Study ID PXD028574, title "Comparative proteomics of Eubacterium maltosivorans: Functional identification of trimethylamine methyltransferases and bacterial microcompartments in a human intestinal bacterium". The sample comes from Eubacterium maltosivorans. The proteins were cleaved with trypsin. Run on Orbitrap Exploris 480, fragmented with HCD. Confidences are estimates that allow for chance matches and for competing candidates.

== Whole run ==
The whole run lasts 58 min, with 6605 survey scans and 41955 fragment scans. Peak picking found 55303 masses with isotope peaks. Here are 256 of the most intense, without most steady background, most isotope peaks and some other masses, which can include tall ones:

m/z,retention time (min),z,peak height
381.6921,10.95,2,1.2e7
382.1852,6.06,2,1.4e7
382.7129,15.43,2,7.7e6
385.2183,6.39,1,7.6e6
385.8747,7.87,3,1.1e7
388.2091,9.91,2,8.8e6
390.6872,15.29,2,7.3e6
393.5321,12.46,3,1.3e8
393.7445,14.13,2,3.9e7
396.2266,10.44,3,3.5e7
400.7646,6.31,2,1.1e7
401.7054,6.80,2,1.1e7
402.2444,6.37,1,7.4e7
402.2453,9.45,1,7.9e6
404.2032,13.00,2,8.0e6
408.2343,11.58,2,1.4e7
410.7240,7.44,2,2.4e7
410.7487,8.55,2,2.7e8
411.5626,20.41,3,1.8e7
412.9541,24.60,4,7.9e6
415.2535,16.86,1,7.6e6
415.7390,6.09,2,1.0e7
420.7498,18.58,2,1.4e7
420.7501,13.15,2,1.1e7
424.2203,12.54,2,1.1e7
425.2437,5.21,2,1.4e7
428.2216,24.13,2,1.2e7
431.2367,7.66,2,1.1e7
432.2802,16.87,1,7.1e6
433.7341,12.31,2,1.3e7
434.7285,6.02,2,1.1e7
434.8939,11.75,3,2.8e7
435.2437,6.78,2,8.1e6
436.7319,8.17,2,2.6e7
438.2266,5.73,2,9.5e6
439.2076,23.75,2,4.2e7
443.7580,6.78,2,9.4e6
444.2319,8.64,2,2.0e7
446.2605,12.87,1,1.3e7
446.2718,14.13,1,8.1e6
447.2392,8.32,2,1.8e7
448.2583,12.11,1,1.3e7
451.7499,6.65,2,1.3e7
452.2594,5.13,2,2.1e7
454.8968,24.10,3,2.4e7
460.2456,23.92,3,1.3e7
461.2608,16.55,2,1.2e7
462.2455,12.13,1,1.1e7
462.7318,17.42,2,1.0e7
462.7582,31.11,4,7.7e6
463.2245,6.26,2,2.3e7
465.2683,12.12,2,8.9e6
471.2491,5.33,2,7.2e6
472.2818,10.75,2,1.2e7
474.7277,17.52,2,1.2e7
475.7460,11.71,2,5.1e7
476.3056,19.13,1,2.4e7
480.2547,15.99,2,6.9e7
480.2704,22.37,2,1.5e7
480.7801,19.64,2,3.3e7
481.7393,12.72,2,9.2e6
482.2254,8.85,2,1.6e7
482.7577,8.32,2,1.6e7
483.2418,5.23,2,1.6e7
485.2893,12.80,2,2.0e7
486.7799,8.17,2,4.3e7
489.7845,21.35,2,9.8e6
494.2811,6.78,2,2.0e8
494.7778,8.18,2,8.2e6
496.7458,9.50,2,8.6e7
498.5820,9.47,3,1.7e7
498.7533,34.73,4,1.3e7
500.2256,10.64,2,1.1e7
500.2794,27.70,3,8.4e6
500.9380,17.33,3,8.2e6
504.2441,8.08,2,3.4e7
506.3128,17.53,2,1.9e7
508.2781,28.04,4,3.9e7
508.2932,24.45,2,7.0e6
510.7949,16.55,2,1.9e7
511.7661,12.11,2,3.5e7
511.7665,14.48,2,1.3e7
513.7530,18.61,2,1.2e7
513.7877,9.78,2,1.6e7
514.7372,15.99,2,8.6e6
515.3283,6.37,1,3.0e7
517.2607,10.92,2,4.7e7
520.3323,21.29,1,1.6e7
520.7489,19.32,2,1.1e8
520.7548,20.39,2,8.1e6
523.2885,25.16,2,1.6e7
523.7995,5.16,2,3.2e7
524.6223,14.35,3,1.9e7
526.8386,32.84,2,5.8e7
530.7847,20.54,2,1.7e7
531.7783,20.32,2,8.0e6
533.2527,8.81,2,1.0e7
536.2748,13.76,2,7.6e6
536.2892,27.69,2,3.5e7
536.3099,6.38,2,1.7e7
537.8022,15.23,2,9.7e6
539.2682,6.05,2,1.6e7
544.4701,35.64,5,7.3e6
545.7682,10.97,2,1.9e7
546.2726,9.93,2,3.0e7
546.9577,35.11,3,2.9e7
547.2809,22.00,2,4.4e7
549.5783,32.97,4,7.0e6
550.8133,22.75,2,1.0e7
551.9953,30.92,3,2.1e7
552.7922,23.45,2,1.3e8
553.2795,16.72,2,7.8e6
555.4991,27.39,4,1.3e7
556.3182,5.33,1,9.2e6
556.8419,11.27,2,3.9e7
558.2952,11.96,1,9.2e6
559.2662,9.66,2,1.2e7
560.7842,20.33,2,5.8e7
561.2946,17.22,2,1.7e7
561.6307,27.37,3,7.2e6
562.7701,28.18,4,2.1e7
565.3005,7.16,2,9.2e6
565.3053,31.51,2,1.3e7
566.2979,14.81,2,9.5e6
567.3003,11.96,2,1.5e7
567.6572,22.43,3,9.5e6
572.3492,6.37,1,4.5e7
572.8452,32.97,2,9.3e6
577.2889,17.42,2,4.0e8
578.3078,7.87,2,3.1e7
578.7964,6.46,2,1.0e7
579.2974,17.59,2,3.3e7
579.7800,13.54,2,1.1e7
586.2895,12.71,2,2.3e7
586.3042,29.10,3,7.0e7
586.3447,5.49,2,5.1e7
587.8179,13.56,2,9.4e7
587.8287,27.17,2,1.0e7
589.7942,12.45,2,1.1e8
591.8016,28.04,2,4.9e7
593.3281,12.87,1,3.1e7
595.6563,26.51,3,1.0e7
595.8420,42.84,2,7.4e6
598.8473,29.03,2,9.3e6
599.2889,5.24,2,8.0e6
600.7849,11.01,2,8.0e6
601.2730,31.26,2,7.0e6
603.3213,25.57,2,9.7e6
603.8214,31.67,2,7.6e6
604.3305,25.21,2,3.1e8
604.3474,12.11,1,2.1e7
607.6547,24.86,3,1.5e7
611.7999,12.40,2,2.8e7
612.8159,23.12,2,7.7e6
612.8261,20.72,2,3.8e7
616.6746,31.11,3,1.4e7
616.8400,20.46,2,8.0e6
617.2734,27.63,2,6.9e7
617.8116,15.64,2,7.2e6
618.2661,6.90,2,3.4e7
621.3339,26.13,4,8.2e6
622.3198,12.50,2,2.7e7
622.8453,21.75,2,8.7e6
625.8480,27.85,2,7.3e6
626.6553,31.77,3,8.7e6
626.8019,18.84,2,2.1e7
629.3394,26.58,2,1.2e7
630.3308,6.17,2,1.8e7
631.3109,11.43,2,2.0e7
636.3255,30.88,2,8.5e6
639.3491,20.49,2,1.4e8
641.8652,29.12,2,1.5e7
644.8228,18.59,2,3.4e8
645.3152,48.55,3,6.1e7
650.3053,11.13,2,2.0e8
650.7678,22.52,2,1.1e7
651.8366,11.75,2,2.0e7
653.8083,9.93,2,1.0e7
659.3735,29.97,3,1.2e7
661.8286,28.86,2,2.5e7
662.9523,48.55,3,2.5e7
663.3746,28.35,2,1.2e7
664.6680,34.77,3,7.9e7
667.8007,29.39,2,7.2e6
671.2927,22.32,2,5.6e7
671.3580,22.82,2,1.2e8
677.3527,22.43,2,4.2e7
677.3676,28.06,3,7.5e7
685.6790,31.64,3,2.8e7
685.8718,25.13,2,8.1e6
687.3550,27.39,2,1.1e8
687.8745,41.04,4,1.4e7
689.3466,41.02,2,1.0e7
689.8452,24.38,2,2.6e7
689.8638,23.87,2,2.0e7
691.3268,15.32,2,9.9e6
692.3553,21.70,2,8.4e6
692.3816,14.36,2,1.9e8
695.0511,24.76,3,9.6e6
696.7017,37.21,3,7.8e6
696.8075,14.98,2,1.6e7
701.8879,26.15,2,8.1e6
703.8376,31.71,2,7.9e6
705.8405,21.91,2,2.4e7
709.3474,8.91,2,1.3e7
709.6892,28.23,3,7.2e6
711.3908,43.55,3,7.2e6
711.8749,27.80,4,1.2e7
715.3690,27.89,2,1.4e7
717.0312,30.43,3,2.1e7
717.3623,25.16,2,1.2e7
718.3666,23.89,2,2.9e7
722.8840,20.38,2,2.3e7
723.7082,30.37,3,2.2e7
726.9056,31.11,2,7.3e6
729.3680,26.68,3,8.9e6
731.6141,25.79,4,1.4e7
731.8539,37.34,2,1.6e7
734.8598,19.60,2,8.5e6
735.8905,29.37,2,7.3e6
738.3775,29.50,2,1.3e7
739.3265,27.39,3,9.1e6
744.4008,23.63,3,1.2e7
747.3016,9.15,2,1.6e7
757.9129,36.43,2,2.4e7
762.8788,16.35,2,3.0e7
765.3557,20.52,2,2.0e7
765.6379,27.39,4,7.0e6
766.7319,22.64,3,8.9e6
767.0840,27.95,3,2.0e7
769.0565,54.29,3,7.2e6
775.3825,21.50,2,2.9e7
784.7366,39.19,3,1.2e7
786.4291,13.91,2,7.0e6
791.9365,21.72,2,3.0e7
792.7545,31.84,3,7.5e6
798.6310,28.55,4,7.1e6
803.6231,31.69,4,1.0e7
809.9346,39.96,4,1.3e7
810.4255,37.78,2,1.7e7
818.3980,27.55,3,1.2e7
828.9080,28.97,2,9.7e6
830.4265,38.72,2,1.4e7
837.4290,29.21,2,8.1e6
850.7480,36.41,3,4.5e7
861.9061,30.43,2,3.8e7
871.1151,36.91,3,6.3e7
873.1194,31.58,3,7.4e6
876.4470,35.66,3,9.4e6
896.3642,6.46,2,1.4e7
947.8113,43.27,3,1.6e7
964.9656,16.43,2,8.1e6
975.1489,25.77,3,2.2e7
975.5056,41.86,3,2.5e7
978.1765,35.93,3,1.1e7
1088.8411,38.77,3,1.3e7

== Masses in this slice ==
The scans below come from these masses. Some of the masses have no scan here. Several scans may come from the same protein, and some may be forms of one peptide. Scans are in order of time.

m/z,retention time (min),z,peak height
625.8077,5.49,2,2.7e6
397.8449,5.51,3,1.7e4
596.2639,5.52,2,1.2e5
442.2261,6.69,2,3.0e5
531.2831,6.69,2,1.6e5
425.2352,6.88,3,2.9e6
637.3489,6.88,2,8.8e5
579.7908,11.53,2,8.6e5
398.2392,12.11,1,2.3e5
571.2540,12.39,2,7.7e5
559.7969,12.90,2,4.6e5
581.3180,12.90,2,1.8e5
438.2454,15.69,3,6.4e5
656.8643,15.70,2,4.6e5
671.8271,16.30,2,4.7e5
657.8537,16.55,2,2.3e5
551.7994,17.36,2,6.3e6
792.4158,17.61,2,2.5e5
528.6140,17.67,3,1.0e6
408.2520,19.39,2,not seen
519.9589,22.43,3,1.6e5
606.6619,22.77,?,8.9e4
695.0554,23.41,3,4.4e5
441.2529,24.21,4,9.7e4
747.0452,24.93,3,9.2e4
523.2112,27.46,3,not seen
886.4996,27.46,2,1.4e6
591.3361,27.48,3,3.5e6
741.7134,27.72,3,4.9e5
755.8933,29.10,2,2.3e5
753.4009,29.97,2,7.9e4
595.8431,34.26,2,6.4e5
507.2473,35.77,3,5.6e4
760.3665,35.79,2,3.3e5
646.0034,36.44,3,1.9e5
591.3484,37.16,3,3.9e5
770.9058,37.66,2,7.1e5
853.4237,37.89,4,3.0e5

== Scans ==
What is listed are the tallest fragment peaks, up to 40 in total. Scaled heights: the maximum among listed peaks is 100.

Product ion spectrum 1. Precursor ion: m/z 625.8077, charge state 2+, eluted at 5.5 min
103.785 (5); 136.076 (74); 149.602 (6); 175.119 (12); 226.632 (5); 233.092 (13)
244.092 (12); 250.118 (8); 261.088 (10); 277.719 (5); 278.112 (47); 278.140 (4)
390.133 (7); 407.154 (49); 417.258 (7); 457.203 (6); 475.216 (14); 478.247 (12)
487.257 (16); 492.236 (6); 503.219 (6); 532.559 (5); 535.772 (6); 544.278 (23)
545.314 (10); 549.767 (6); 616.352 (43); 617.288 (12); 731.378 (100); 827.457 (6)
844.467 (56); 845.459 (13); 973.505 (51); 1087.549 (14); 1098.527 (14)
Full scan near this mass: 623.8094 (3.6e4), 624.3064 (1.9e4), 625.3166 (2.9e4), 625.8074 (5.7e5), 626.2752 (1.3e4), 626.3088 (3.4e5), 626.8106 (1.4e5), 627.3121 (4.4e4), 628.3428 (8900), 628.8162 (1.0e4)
Sequence: YNEIDAQNKR [near certain, 99%]
Protein: YicC family protein (CPZ25_006725, A0A4P9C8D9)
Peak labels: 175.119 = y1; 417.258 = y3; 545.314 = y4; 616.352 = y5; 731.378 = y6; 844.467 = y7; 973.505 = y8; 487.257 = y8++; 1087.549 = y9; 544.278 = y9++; 278.112 = b2; 407.154 = b3; 478.247 = y8-H2O++; 261.088 = b2-NH3; 390.133 = b3-NH3; 503.219 = b4-NH3; 250.118 = a2; 244.092 = int. NE; 136.076 = imm(Y)

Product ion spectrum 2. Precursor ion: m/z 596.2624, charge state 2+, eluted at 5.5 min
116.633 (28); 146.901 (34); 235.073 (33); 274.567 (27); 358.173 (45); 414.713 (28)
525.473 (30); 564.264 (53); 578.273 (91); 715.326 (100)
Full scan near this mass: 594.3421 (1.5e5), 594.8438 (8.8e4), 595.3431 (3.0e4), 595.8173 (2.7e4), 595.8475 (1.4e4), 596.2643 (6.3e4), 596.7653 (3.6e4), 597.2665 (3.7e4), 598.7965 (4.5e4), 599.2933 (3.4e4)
Sequence: M[Oxidation]SEIHGMSQR [very likely, 90%]
Protein: Indolepyruvate oxidoreductase subunit beta (CPZ25_002835, A0A4P9C4P7)
Peak labels: 578.273 = y5; 715.326 = y6; 358.173 = y6++; 414.713 = y7++; 235.073 = b2

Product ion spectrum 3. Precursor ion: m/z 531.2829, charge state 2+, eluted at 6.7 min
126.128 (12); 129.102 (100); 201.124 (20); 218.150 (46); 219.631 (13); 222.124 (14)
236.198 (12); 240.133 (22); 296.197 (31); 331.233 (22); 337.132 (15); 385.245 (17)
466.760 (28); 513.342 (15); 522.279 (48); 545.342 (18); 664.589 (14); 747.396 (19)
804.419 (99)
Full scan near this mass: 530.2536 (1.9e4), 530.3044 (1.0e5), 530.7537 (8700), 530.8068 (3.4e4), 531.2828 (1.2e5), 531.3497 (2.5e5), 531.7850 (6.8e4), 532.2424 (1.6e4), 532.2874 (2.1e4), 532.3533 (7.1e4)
Sequence: EKGSDVLGTR [very likely, 90%]
Protein: Aspartyl/glutamyl-tRNA(Asn/Gln) amidotransferase subunit B (gatB, A0A4P9CBZ1)
Peak labels: 545.342 = y5; 747.396 = y7; 804.419 = y8; 466.760 = y9++; 240.133 = b2-H2O; 522.279 = parent-H2O++

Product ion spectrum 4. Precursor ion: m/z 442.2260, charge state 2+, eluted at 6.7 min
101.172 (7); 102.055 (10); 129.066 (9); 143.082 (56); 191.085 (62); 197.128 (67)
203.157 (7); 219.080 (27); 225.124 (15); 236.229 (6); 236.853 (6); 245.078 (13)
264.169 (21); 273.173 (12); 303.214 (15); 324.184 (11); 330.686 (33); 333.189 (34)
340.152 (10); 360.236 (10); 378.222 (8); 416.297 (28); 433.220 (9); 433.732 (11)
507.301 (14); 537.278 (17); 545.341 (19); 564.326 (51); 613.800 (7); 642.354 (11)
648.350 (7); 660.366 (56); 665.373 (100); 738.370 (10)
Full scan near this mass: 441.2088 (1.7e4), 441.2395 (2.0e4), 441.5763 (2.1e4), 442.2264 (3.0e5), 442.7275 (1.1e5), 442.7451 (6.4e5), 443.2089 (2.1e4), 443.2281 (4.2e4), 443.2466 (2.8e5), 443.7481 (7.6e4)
Sequence: SMTGFGRK [near certain, 99%]
Protein: YicC family protein (CPZ25_006725, A0A4P9C8D9)
Peak labels: 303.214 = y2; 360.236 = y3; 507.301 = y4; 564.326 = y5; 665.373 = y6; 333.189 = y6++; 219.080 = b2; 648.350 = y6-NH3; 324.184 = y6-H2O++; 191.085 = a2; 433.220 = parent-H2O++

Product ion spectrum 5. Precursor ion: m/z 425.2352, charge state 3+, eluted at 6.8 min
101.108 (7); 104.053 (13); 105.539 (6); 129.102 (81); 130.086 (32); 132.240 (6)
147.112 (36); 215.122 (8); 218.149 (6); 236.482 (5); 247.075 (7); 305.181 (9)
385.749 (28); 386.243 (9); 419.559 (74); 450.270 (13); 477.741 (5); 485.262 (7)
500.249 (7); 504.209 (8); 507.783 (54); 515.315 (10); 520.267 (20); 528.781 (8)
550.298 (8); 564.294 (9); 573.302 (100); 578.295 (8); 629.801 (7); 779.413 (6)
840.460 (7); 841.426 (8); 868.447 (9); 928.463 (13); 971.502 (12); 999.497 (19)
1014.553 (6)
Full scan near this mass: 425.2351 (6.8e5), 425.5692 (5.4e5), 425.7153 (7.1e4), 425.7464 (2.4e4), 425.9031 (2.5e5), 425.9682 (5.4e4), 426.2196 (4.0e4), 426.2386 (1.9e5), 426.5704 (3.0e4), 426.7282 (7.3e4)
Sequence: KMDEVRPISAK [near certain, 99%]
Protein: Polyribonucleotide nucleotidyltransferase (pnp, A0A4P9C4Q7)
Peak labels: 147.112 = y1; 218.149 = y2; 305.181 = y3; 515.315 = y5; 385.749 = y7++; 450.270 = y8++; 1014.553 = y9; 507.783 = y9++; 573.302 = y10++; 504.209 = b4; 485.262 = b8++; 528.781 = b9++; 564.294 = b10++; 129.102 = y1-H2O; 130.086 = y1-NH3; 520.267 = b9-NH3++; 101.108 = a1; 419.559 = parent-NH3+++; 247.075 = int. MD; 500.249 = int. DEVR; 104.053 = imm(M)

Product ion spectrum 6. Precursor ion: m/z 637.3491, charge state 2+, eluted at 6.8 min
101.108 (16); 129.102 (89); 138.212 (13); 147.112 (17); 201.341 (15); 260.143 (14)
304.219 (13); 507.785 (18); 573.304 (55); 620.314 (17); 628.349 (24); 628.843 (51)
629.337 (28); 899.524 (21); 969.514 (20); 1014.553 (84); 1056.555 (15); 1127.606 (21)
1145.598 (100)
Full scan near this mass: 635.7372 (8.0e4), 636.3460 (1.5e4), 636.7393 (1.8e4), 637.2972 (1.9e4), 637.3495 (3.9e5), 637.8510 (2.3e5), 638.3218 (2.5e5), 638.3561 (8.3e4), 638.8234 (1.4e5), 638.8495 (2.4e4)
Same neutral mass as scan 5, in a different charge state and at about the same time. Recurring here: that scan's y1, y9, y9++ and y10++.
Sequence: KMDEVRPISAK [near certain, 99%]
Protein: Polyribonucleotide nucleotidyltransferase (pnp, A0A4P9C4Q7)
Peak labels: 147.112 = y1; 899.524 = y8; 1014.553 = y9; 507.785 = y9++; 1145.598 = y10; 573.304 = y10++; 260.143 = b2; 969.514 = b8; 1056.555 = b9; 1127.606 = b10; 129.102 = y1-H2O; 101.108 = a1; 628.349 = parent-H2O++; 628.843 = parent-NH3++

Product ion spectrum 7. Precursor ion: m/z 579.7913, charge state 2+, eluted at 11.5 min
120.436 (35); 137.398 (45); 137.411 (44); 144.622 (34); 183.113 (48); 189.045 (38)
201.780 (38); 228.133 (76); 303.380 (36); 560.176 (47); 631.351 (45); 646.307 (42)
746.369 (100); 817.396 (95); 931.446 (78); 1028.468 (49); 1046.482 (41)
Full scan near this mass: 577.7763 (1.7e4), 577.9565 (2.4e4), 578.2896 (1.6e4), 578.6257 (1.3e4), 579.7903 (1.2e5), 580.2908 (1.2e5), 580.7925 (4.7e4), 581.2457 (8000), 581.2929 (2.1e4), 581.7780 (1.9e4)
Sequence: INNADDIVER [very likely, 90%]
Protein: Amidophosphoribosyltransferase (CPZ25_004820, A0A2A5TA39)
Peak labels: 631.351 = y5; 746.369 = y6; 817.396 = y7; 931.446 = y8; 228.133 = b2; 1028.468 = y9-NH3

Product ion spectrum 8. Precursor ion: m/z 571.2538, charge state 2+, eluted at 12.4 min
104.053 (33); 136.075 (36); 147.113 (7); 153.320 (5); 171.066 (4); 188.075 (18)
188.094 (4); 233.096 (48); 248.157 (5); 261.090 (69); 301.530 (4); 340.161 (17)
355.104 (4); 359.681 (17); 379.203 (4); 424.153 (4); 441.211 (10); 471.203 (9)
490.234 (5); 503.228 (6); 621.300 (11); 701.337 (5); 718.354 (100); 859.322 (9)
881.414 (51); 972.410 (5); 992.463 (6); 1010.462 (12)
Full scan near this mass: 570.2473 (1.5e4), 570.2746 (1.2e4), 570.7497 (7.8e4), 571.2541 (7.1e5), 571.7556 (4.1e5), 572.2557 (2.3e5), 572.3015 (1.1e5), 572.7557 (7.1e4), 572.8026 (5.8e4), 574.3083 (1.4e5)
Sequence: MEYPNQMTK [near certain, 99%]
Protein: SigB/SigF/SigG family RNA polymerase sigma factor (CPZ25_016955, A0A4P9CE13)
Peak labels: 147.113 = y1; 248.157 = y2; 379.203 = y3; 621.300 = y5; 718.354 = y6; 359.681 = y6++; 881.414 = y7; 441.211 = y7++; 1010.462 = y8; 261.090 = b2; 424.153 = b3; 490.234 = y4-NH3; 701.337 = y6-NH3; 992.463 = y8-H2O; 233.096 = a2; 340.161 = int. PNQ; 471.203 = int. PNQM; 503.228 = int. YPNQ; 104.053 = imm(M); 136.075 = imm(Y)

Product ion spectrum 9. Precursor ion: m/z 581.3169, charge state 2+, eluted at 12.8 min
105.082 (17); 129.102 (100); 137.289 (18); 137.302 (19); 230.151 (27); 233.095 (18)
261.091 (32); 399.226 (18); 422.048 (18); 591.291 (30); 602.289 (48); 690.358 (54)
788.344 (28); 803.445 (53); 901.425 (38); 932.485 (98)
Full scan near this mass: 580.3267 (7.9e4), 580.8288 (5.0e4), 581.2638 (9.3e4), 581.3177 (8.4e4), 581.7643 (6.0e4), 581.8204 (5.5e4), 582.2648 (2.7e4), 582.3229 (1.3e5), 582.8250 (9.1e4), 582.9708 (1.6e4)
Sequence: TKELVEIC[Propionamide]R [likely, 70%]; or another sequence or form [long shot, 30%]
Protein: Fructose-1,6-bisphosphate aldolase, class II (fba, A0A4P9CD99), if the peptide is right
Peak labels: 591.291 = y4; 690.358 = y5; 803.445 = y6; 932.485 = y7; 230.151 = b2

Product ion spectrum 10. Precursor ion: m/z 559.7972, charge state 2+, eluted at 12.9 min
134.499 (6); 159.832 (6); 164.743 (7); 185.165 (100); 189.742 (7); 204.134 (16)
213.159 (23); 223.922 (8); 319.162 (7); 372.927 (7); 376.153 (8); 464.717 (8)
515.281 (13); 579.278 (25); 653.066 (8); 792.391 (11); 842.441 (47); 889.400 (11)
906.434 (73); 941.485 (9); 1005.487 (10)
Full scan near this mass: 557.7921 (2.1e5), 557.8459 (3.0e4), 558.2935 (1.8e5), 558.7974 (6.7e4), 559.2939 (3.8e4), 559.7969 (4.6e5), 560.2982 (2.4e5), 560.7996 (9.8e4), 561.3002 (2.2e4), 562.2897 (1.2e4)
Sequence: LVNNVM[Oxidation]LDGK [near certain, 99%]
Protein: Small ribosomal subunit protein uS7 (rpsG, A0A4P9C8U5)
Peak labels: 204.134 = y2; 319.162 = y3; 579.278 = y5; 792.391 = y7; 906.434 = y8; 213.159 = b2; 515.281 = y5-CH4SO; 889.400 = y8-NH3; 185.165 = a2; 376.153 = int. M[Oxidation]LD

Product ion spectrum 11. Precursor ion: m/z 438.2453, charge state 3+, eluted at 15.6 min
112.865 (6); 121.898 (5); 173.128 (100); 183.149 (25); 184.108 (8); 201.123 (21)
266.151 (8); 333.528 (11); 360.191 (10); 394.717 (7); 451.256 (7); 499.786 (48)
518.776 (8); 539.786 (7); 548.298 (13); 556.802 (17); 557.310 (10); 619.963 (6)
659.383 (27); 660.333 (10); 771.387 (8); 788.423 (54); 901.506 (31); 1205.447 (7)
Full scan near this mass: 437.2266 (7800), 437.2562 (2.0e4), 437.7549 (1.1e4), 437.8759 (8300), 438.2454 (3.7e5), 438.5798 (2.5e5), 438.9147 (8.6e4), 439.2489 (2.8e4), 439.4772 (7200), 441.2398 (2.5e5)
Sequence: SLNPIEENIRK [near certain, 99%]
Protein: YicC family protein (CPZ25_006725, A0A4P9C8D9)
Peak labels: 659.383 = y5; 788.423 = y6; 394.717 = y6++; 901.506 = y7; 451.256 = y7++; 499.786 = y8++; 556.802 = y9++; 201.123 = b2; 771.387 = y6-NH3; 548.298 = y9-NH3++; 173.128 = a2

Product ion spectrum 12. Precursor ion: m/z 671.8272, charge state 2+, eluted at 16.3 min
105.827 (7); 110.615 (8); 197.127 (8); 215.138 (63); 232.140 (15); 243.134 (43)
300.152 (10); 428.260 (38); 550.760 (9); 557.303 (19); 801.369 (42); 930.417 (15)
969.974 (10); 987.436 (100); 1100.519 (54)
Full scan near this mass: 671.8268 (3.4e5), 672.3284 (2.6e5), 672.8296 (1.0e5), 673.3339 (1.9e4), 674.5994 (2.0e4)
Sequence: EILGEEDEPVGR [near certain, 99%]
Protein: YicC family protein (CPZ25_006725, A0A4P9C8D9)
Peak labels: 232.140 = y2; 428.260 = y4; 557.303 = y5; 801.369 = y7; 930.417 = y8; 987.436 = y9; 1100.519 = y10; 550.760 = y10++; 243.134 = b2; 215.138 = a2; 197.127 = int. PV; 300.152 = int. LGE

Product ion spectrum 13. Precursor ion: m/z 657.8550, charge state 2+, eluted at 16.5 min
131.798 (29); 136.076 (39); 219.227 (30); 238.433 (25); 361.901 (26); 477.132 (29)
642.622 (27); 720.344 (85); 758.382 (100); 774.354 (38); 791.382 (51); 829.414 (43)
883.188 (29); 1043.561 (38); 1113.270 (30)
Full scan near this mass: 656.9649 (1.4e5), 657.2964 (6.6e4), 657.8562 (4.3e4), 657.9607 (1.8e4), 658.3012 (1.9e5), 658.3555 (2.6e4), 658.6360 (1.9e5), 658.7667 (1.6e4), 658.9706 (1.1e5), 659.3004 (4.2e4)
Sequence: TGITLAPEAGTQR [very likely, 90%]
Protein: TIGR03960 family B12-binding radical SAM protein (CPZ25_003240, A0A4P9C6Z8)
Peak labels: 758.382 = y7; 829.414 = y8; 1043.561 = y10

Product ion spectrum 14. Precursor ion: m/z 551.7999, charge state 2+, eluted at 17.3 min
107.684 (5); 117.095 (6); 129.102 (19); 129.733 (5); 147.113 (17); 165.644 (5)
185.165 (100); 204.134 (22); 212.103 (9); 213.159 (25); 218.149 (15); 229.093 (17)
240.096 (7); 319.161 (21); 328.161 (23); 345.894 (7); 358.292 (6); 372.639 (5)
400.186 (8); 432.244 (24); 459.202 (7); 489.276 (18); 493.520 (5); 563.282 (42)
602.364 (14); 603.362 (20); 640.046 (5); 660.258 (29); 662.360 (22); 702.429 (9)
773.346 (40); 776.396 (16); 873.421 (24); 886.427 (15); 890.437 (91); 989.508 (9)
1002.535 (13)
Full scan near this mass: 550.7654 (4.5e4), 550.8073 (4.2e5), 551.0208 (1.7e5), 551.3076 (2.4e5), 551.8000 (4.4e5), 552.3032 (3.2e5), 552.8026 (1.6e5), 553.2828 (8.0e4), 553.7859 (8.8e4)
Relative to scan 10, this peptide measures about 15.99 Da lighter. Recurring here: that scan's b2, y2 and y3. Moved by the same mass: scan 10's y5 to 563.282, y7 to 776.396, y8 to 890.437.
Sequence: LVNNVMLDGK [near certain, 99%]
Protein: Small ribosomal subunit protein uS7 (rpsG, A0A4P9C8U5)
Peak labels: 147.113 = y1; 204.134 = y2; 319.161 = y3; 432.244 = y4; 563.282 = y5; 776.396 = y7; 890.437 = y8; 989.508 = y9; 213.159 = b2; 129.102 = y1-H2O; 185.165 = a2; 229.093 = int. NN; 328.161 = int. VNN; 459.202 = int. NNVM

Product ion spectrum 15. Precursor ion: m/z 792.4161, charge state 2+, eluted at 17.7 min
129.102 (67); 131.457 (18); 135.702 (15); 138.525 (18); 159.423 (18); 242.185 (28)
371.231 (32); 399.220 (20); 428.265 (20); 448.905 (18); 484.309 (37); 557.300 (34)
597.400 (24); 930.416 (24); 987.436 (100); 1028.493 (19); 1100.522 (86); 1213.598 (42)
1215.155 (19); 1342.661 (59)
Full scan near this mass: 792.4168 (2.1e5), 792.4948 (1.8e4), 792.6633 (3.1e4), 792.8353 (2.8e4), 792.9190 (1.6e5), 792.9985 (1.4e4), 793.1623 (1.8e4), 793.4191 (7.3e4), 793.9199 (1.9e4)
Compared with scan 12, the neutral mass is about 241.18 Da heavier. Shared peaks include that scan's y4, y5, y8, y9 and y10. Moved by the same mass: that scan's b2 to 484.309 (b4 here).
Sequence: LKEILGEEDEPVGR [near certain, 99%]
Protein: YicC family protein (CPZ25_006725, A0A4P9C8D9)
Peak labels: 428.265 = y4; 557.300 = y5; 930.416 = y8; 987.436 = y9; 1100.522 = y10; 1213.598 = y11; 1342.661 = y12; 242.185 = b2; 371.231 = b3; 484.309 = b4; 597.400 = b5

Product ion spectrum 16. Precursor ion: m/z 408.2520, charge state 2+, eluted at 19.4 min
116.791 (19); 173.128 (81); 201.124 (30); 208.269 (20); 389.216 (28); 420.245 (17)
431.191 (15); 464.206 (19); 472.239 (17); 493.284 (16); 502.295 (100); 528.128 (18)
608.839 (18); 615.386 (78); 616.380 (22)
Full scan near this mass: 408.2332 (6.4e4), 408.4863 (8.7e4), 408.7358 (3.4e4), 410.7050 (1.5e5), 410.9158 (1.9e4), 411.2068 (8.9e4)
Sequence: SLILVDR [near certain, 98%]
Protein: Polyribonucleotide nucleotidyltransferase (pnp, A0A4P9C4Q7)
Peak labels: 389.216 = y3; 502.295 = y4; 615.386 = y5; 201.124 = b2; 173.128 = a2

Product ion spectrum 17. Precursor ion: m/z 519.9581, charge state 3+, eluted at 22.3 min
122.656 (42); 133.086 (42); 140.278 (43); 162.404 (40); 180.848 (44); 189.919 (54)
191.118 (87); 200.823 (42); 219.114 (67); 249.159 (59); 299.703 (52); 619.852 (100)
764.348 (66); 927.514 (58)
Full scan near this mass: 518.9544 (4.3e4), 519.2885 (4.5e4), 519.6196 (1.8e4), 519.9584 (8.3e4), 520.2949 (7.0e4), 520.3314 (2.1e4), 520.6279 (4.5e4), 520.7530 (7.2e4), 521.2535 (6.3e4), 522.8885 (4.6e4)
Sequence: AFTPTIEEAPVKVR [very likely, 90%]
Protein: TIGR03960 family B12-binding radical SAM protein (CPZ25_003240, A0A4P9C6Z8)
Peak labels: 299.703 = y5++; 927.514 = y8; 619.852 = y11++; 219.114 = b2; 191.118 = a2

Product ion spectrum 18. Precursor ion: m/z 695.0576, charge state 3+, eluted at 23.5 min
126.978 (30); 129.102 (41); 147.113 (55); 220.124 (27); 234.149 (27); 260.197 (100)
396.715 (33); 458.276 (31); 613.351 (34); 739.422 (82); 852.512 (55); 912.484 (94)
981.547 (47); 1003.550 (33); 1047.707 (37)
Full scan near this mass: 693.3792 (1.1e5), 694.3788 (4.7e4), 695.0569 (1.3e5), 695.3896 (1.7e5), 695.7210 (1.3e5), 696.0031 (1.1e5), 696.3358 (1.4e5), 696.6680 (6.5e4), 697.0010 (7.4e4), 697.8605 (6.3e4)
Sequence: RLVQQGGIEVDGNKITDIK [very likely, 90%]
Protein: Tyrosine--tRNA ligase (tyrS, A0A4P9C8D3)
Peak labels: 147.113 = y1; 260.197 = y2; 1003.550 = y9; 739.422 = b7; 852.512 = b8; 981.547 = b9; 912.484 = b17++; 129.102 = y1-H2O

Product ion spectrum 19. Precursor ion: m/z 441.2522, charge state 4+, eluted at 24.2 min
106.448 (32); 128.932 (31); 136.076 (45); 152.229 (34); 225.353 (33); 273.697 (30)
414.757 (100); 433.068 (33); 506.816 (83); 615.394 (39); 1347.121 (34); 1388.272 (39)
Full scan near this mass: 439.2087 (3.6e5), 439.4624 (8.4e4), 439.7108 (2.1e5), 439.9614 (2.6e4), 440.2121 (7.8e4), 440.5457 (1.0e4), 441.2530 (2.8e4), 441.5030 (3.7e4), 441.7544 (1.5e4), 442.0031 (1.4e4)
Sequence: YGETSVLAIAAASKKPR [toss-up, 60%]; or another sequence or form [toss-up, 40%]
Protein: Polyribonucleotide nucleotidyltransferase (pnp, A0A4P9C4Q7), if the peptide is right
Peak labels: 615.394 = y5; 414.757 = y8++; 506.816 = y10++; 136.076 = imm(Y)

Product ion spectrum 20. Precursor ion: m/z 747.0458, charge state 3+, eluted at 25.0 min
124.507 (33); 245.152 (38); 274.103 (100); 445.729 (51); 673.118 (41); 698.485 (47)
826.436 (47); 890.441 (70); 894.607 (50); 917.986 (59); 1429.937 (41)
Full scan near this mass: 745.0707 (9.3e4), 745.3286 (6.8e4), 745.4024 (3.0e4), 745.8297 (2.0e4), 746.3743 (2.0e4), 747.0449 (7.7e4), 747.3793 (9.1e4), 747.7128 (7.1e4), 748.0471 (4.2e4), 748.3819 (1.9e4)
Sequence: TGDMPLVLHGGTGIPDEM[Oxidation]VRK [toss-up, 60%]; or another sequence or form [toss-up, 40%]
Protein: Fructose-1,6-bisphosphate aldolase, class II (fba, A0A4P9CD99), if the peptide is right
Peak labels: 890.441 = y7; 445.729 = y7++; 917.986 = y17++; 274.103 = b3; 826.436 = y7-CH4SO

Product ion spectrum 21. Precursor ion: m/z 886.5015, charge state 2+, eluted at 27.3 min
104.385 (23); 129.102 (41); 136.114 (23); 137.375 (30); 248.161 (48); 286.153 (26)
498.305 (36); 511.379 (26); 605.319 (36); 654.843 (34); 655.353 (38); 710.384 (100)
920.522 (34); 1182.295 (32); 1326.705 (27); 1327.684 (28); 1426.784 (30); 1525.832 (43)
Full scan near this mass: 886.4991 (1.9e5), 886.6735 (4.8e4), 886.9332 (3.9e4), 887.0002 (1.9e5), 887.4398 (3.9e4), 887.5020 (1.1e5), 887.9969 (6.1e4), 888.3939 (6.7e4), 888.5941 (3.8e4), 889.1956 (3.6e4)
Sequence: REVLPDPIYGSVVVTK [very likely, 90%]
Protein: Small ribosomal subunit protein uS7 (rpsG, A0A4P9C8U5)
Peak labels: 248.161 = y2; 286.153 = b2; 498.305 = b4; 710.384 = b6; 920.522 = b8; 1326.705 = b12; 129.102 = y1-H2O; 605.319 = b11-H2O++

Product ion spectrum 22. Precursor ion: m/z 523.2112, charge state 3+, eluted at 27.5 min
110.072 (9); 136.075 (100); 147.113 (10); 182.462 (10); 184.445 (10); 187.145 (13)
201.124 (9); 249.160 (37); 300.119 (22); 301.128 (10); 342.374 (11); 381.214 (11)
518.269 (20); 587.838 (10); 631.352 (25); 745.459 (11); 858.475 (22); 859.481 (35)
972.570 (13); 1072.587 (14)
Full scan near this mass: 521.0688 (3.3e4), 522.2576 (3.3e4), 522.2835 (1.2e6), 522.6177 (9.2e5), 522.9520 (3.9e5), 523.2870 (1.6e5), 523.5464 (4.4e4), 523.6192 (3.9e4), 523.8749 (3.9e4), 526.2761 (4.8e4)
Sequence: no confident match

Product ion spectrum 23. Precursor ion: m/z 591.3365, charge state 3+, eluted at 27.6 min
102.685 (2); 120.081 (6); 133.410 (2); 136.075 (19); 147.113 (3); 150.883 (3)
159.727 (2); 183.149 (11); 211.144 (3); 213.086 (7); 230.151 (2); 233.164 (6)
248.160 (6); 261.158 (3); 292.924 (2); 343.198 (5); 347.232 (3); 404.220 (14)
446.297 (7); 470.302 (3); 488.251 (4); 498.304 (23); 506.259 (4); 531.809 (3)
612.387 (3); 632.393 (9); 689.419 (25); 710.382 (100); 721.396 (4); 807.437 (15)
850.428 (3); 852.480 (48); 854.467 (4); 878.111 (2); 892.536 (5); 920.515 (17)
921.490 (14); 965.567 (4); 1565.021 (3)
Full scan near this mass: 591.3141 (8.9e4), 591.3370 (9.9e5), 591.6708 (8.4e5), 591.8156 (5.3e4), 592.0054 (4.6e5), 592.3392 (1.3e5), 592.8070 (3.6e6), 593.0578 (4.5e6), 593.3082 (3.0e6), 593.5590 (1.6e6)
Same neutral mass as scan 21, at another charge and at about the same time. Shared peaks include scan 21's b4, b6, b8 and y2.
Sequence: REVLPDPIYGSVVVTK [near certain, 99%]
Protein: Small ribosomal subunit protein uS7 (rpsG, A0A4P9C8U5)
Peak labels: 147.113 = y1; 248.160 = y2; 347.232 = y3; 446.297 = y4; 632.393 = y6; 689.419 = y7; 852.480 = y8; 965.567 = y9; 531.809 = y10++; 498.304 = b4; 710.382 = b6; 807.437 = b7; 404.220 = b7++; 920.515 = b8; 230.151 = y2-H2O; 183.149 = int. LP-CO; 211.144 = int. LP; 213.086 = int. PD; 343.198 = int. GSVV; 136.075 = imm(Y)

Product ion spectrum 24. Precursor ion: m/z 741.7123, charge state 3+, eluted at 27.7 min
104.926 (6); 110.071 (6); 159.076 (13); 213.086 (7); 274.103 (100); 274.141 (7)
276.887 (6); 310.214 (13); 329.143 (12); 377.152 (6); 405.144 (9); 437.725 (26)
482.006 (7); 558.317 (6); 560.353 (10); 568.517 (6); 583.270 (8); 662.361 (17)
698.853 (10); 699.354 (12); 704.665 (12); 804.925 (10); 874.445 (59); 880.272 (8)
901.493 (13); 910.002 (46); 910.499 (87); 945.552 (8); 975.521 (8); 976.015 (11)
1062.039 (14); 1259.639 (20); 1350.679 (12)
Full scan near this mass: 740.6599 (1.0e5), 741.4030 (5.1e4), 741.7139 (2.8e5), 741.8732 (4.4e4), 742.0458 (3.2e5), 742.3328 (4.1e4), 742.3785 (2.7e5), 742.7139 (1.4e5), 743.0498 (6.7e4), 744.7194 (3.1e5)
Sequence: TGDMPLVLHGGTGIPDEMVRK [very likely, 90%]
Protein: Fructose-1,6-bisphosphate aldolase, class II (fba, A0A4P9CD99)
Peak labels: 662.361 = y5; 874.445 = y7; 437.725 = y7++; 1259.639 = y12; 698.853 = y13++; 804.925 = y15++; 910.002 = y17++; 975.521 = y18++; 159.076 = b2; 274.103 = b3; 405.144 = b4; 901.493 = y17-NH3++; 213.086 = int. PD; 310.214 = int. PLV; 560.353 = int. PLVLH; 110.071 = imm(H); 699.354 = y13++ M+1; 910.499 = y17++ M+1; 976.015 = y18++ M+1

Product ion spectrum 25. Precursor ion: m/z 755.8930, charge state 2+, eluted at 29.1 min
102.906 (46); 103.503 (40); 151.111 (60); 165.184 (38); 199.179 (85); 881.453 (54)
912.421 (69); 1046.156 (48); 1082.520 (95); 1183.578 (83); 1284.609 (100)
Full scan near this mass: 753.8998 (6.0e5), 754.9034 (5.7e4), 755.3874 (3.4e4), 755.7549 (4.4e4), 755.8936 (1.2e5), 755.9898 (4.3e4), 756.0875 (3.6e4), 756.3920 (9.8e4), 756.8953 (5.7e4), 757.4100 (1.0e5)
Sequence: LLTTGLMEAGYDVK [very likely, 90%]
Protein: Indolepyruvate oxidoreductase subunit beta (CPZ25_002835, A0A4P9C4P7)
Peak labels: 912.421 = y8; 1082.520 = y10; 1183.578 = y11; 1284.609 = y12; 199.179 = a2

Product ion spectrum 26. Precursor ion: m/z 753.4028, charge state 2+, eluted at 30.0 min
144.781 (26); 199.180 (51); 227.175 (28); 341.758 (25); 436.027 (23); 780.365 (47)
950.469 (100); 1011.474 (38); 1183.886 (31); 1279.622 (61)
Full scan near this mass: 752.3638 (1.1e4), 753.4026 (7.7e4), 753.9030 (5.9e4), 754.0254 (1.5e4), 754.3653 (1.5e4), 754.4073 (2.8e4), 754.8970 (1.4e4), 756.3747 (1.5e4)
Sequence: ILSEIGINFENTR [very likely, 90%]
Protein: Trimethylamine methyltransferase (CPZ25_005930, A0A2A5T8I2)
Peak labels: 780.365 = y6; 950.469 = y8; 1279.622 = y11; 227.175 = b2; 199.180 = a2

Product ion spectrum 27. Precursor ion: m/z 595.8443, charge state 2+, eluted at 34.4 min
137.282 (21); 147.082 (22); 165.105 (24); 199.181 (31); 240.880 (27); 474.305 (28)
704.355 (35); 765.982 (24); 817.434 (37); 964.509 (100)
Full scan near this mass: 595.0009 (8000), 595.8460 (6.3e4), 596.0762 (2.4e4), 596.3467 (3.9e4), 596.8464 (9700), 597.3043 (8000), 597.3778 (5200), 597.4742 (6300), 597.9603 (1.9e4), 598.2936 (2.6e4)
Sequence: LLFIDDSIVR [very likely, 90%]
Protein: Amidophosphoribosyltransferase (CPZ25_004820, A0A2A5TA39)
Peak labels: 474.305 = y4; 704.355 = y6; 817.434 = y7; 964.509 = y8; 199.181 = a2

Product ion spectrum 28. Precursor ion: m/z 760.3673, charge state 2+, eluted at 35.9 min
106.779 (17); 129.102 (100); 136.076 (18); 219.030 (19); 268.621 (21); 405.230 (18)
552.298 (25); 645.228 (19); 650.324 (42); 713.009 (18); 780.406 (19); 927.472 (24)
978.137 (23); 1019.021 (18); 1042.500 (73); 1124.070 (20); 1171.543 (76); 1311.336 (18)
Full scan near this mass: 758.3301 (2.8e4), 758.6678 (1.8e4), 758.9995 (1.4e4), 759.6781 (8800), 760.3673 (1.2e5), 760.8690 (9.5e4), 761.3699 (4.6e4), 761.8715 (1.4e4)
Sequence: GYKEDFIDFMVR [near certain, 99%]
Protein: Orotate phosphoribosyltransferase (pyrE, A0A4P9CBM0)
Peak labels: 405.230 = y3; 552.298 = y4; 780.406 = y6; 927.472 = y7; 1042.500 = y8; 1171.543 = y9; 650.324 = y10++; 136.076 = imm(Y)

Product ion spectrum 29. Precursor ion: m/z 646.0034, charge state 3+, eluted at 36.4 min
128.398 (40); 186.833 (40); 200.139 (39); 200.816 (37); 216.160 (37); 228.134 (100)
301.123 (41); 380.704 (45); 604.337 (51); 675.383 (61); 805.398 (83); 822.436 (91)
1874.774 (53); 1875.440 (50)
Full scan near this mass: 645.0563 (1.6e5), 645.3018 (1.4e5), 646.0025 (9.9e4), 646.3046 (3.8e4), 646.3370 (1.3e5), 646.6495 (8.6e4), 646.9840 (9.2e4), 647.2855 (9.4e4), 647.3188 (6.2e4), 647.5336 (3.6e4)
Sequence: INVNTECQLVFAEATRK [very likely, 90%]
Protein: Fructose-1,6-bisphosphate aldolase, class II (fba, A0A4P9CD99)
Peak labels: 604.337 = y5; 675.383 = y6; 822.436 = y7; 805.398 = y14++; 228.134 = b2; 200.139 = a2

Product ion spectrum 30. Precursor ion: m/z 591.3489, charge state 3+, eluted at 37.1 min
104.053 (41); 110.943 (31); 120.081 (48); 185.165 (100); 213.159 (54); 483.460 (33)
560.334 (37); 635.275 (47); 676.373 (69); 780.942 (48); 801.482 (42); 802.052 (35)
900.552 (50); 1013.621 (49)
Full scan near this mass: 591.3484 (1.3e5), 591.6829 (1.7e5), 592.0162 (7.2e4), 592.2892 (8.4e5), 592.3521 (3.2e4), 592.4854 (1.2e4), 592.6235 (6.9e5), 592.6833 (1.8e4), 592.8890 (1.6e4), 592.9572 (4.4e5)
Sequence: IVAFQEAIVAAVGVEKK [very likely, 90%]
Protein: Polyribonucleotide nucleotidyltransferase (pnp, A0A4P9C4Q7)
Peak labels: 560.334 = y5; 801.482 = y8; 900.552 = y9; 1013.621 = y10; 213.159 = b2; 185.165 = a2; 120.081 = imm(F)

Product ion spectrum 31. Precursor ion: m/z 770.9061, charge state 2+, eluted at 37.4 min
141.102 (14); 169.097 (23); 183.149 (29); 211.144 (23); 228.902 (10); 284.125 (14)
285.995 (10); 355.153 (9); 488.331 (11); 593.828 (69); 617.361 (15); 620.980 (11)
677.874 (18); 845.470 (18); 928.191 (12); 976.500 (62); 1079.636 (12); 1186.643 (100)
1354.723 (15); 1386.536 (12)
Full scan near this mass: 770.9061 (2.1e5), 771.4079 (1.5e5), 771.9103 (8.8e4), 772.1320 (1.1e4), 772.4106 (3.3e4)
Sequence: GEPAPIMDIETIVR [very likely, 90%]
Protein: Indolepyruvate oxidoreductase subunit IorA (iorA, A0A4P9C6R8)
Peak labels: 617.361 = y5; 845.470 = y7; 976.500 = y8; 1186.643 = y10; 593.828 = y10++; 1354.723 = y12; 677.874 = y12++; 284.125 = b3; 141.102 = int. PA-CO; 169.097 = int. PA; 183.149 = int. PI-CO; 211.144 = int. PI

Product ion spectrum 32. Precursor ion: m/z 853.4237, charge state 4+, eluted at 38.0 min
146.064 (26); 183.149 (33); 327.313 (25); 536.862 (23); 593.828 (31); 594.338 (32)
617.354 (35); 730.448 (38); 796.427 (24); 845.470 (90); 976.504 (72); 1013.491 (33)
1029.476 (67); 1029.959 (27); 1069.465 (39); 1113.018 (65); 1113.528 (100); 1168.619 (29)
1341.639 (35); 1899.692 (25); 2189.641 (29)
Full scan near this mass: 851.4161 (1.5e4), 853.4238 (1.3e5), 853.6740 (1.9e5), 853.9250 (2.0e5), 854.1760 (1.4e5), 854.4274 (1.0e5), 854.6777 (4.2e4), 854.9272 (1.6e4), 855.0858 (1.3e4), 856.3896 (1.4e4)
Compared with scan 31, the neutral mass is about 1869.87 Da heavier. Shared peaks include that scan's y5, y7, y8 and y10++.
Sequence: ITGMTGHQENPGSGFDLKGEPAPIMDIETIVR [toss-up, 60%]; or another sequence or form [toss-up, 40%]
Protein: Indolepyruvate oxidoreductase subunit IorA (iorA, A0A4P9C6R8), if the peptide is right
Peak labels: 617.354 = y5; 730.448 = y6; 845.470 = y7; 976.504 = y8; 593.828 = y10++; 1069.465 = b10; 1113.018 = b22++; 1168.619 = y10-H2O; 1113.528 = b22++ M+1

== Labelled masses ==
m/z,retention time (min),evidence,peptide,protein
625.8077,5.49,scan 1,YNEIDAQNKR,YicC family protein (A0A4P9C8D9)
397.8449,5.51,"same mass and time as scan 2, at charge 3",M[Oxidation]SEIHGMSQR,Indolepyruvate oxidoreductase subunit beta (A0A4P9C4P7)
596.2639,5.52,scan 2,M[Oxidation]SEIHGMSQR,Indolepyruvate oxidoreductase subunit beta (A0A4P9C4P7)
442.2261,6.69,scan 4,SMTGFGRK,YicC family protein (A0A4P9C8D9)
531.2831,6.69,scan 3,EKGSDVLGTR,gatB
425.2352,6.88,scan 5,KMDEVRPISAK,pnp
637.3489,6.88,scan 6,KMDEVRPISAK,pnp
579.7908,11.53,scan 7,INNADDIVER,Amidophosphoribosyltransferase (A0A2A5TA39)
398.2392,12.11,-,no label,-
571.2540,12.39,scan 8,MEYPNQMTK,SigB/SigF/SigG family RNA polymerase sigma factor (A0A4P9CE13)
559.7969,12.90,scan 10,LVNNVM[Oxidation]LDGK,rpsG
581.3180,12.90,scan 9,TKELVEIC[Propionamide]R (uncertain),"fba, if the peptide is right"
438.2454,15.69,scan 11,SLNPIEENIRK,YicC family protein (A0A4P9C8D9)
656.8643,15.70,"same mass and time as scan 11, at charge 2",SLNPIEENIRK,YicC family protein (A0A4P9C8D9)
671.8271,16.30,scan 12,EILGEEDEPVGR,YicC family protein (A0A4P9C8D9)
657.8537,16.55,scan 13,TGITLAPEAGTQR,TIGR03960 family B12-binding radical SAM protein (A0A4P9C6Z8)
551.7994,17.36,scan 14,LVNNVMLDGK,rpsG
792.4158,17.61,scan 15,LKEILGEEDEPVGR,YicC family protein (A0A4P9C8D9)
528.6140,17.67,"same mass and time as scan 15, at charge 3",LKEILGEEDEPVGR,YicC family protein (A0A4P9C8D9)
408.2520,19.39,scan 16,SLILVDR,pnp
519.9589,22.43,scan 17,AFTPTIEEAPVKVR,TIGR03960 family B12-binding radical SAM protein (A0A4P9C6Z8)
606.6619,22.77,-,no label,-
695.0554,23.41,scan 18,RLVQQGGIEVDGNKITDIK,tyrS
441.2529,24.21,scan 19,YGETSVLAIAAASKKPR (uncertain),"pnp, if the peptide is right"
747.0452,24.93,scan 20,TGDMPLVLHGGTGIPDEM[Oxidation]VRK (uncertain),"fba, if the peptide is right"
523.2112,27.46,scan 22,no label,-
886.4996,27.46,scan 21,REVLPDPIYGSVVVTK,rpsG
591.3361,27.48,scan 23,REVLPDPIYGSVVVTK,rpsG
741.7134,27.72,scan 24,TGDMPLVLHGGTGIPDEMVRK,fba
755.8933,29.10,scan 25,LLTTGLMEAGYDVK,Indolepyruvate oxidoreductase subunit beta (A0A4P9C4P7)
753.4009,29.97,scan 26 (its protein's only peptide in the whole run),ILSEIGINFENTR,Trimethylamine methyltransferase (A0A2A5T8I2) (rests on one peptide)
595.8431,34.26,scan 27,LLFIDDSIVR,Amidophosphoribosyltransferase (A0A2A5TA39)
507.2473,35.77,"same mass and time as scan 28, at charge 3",GYKEDFIDFMVR,pyrE
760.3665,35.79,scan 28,GYKEDFIDFMVR,pyrE
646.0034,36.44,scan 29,INVNTECQLVFAEATRK,fba
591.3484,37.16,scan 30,IVAFQEAIVAAVGVEKK,pnp
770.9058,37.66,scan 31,GEPAPIMDIETIVR,iorA
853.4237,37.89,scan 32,ITGMTGHQENPGSGFDLKGEPAPIMDIETIVR (uncertain),"iorA, if the peptide is right"

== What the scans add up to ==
- Scans 1, 4, 11, 12 and 15: 5 peptides of YicC family protein (CPZ25_006725, A0A4P9C8D9). These scans cover residues 3-10, 40-50, 67-76 and 233-246 of its 293 residues.
- Scans 2 and 25: 2 peptides of Indolepyruvate oxidoreductase subunit beta (CPZ25_002835, A0A4P9C4P7). These scans cover residues 22-45 of its 191 residues.
- Scans 5, 6, 16 and 30: 3 peptides of Polyribonucleotide nucleotidyltransferase (pnp, A0A4P9C4Q7). These scans cover residues 212-228, 303-309 and 316-326 of its 692 residues. Scan 19 may belong here too.
- Scans 7 and 27: 2 peptides of Amidophosphoribosyltransferase (CPZ25_004820, A0A2A5TA39). These scans cover residues 100-109 and 341-350 of its 469 residues.
- Scans 10, 14, 21 and 23: 2 peptides of Small ribosomal subunit protein uS7 (rpsG, A0A4P9C8U5). These scans cover residues 10-35 of its 156 residues.
- Scans 13 and 17: 2 peptides of TIGR03960 family B12-binding radical SAM protein (CPZ25_003240, A0A4P9C6Z8). These scans cover residues 222-235 and 366-378 of its 621 residues.
- Scans 24 and 29: 2 peptides of Fructose-1,6-bisphosphate aldolase, class II (fba, A0A4P9CD99). These scans cover residues 199-219 and 228-244 of its 289 residues. Scans 9 and 20 may belong here too.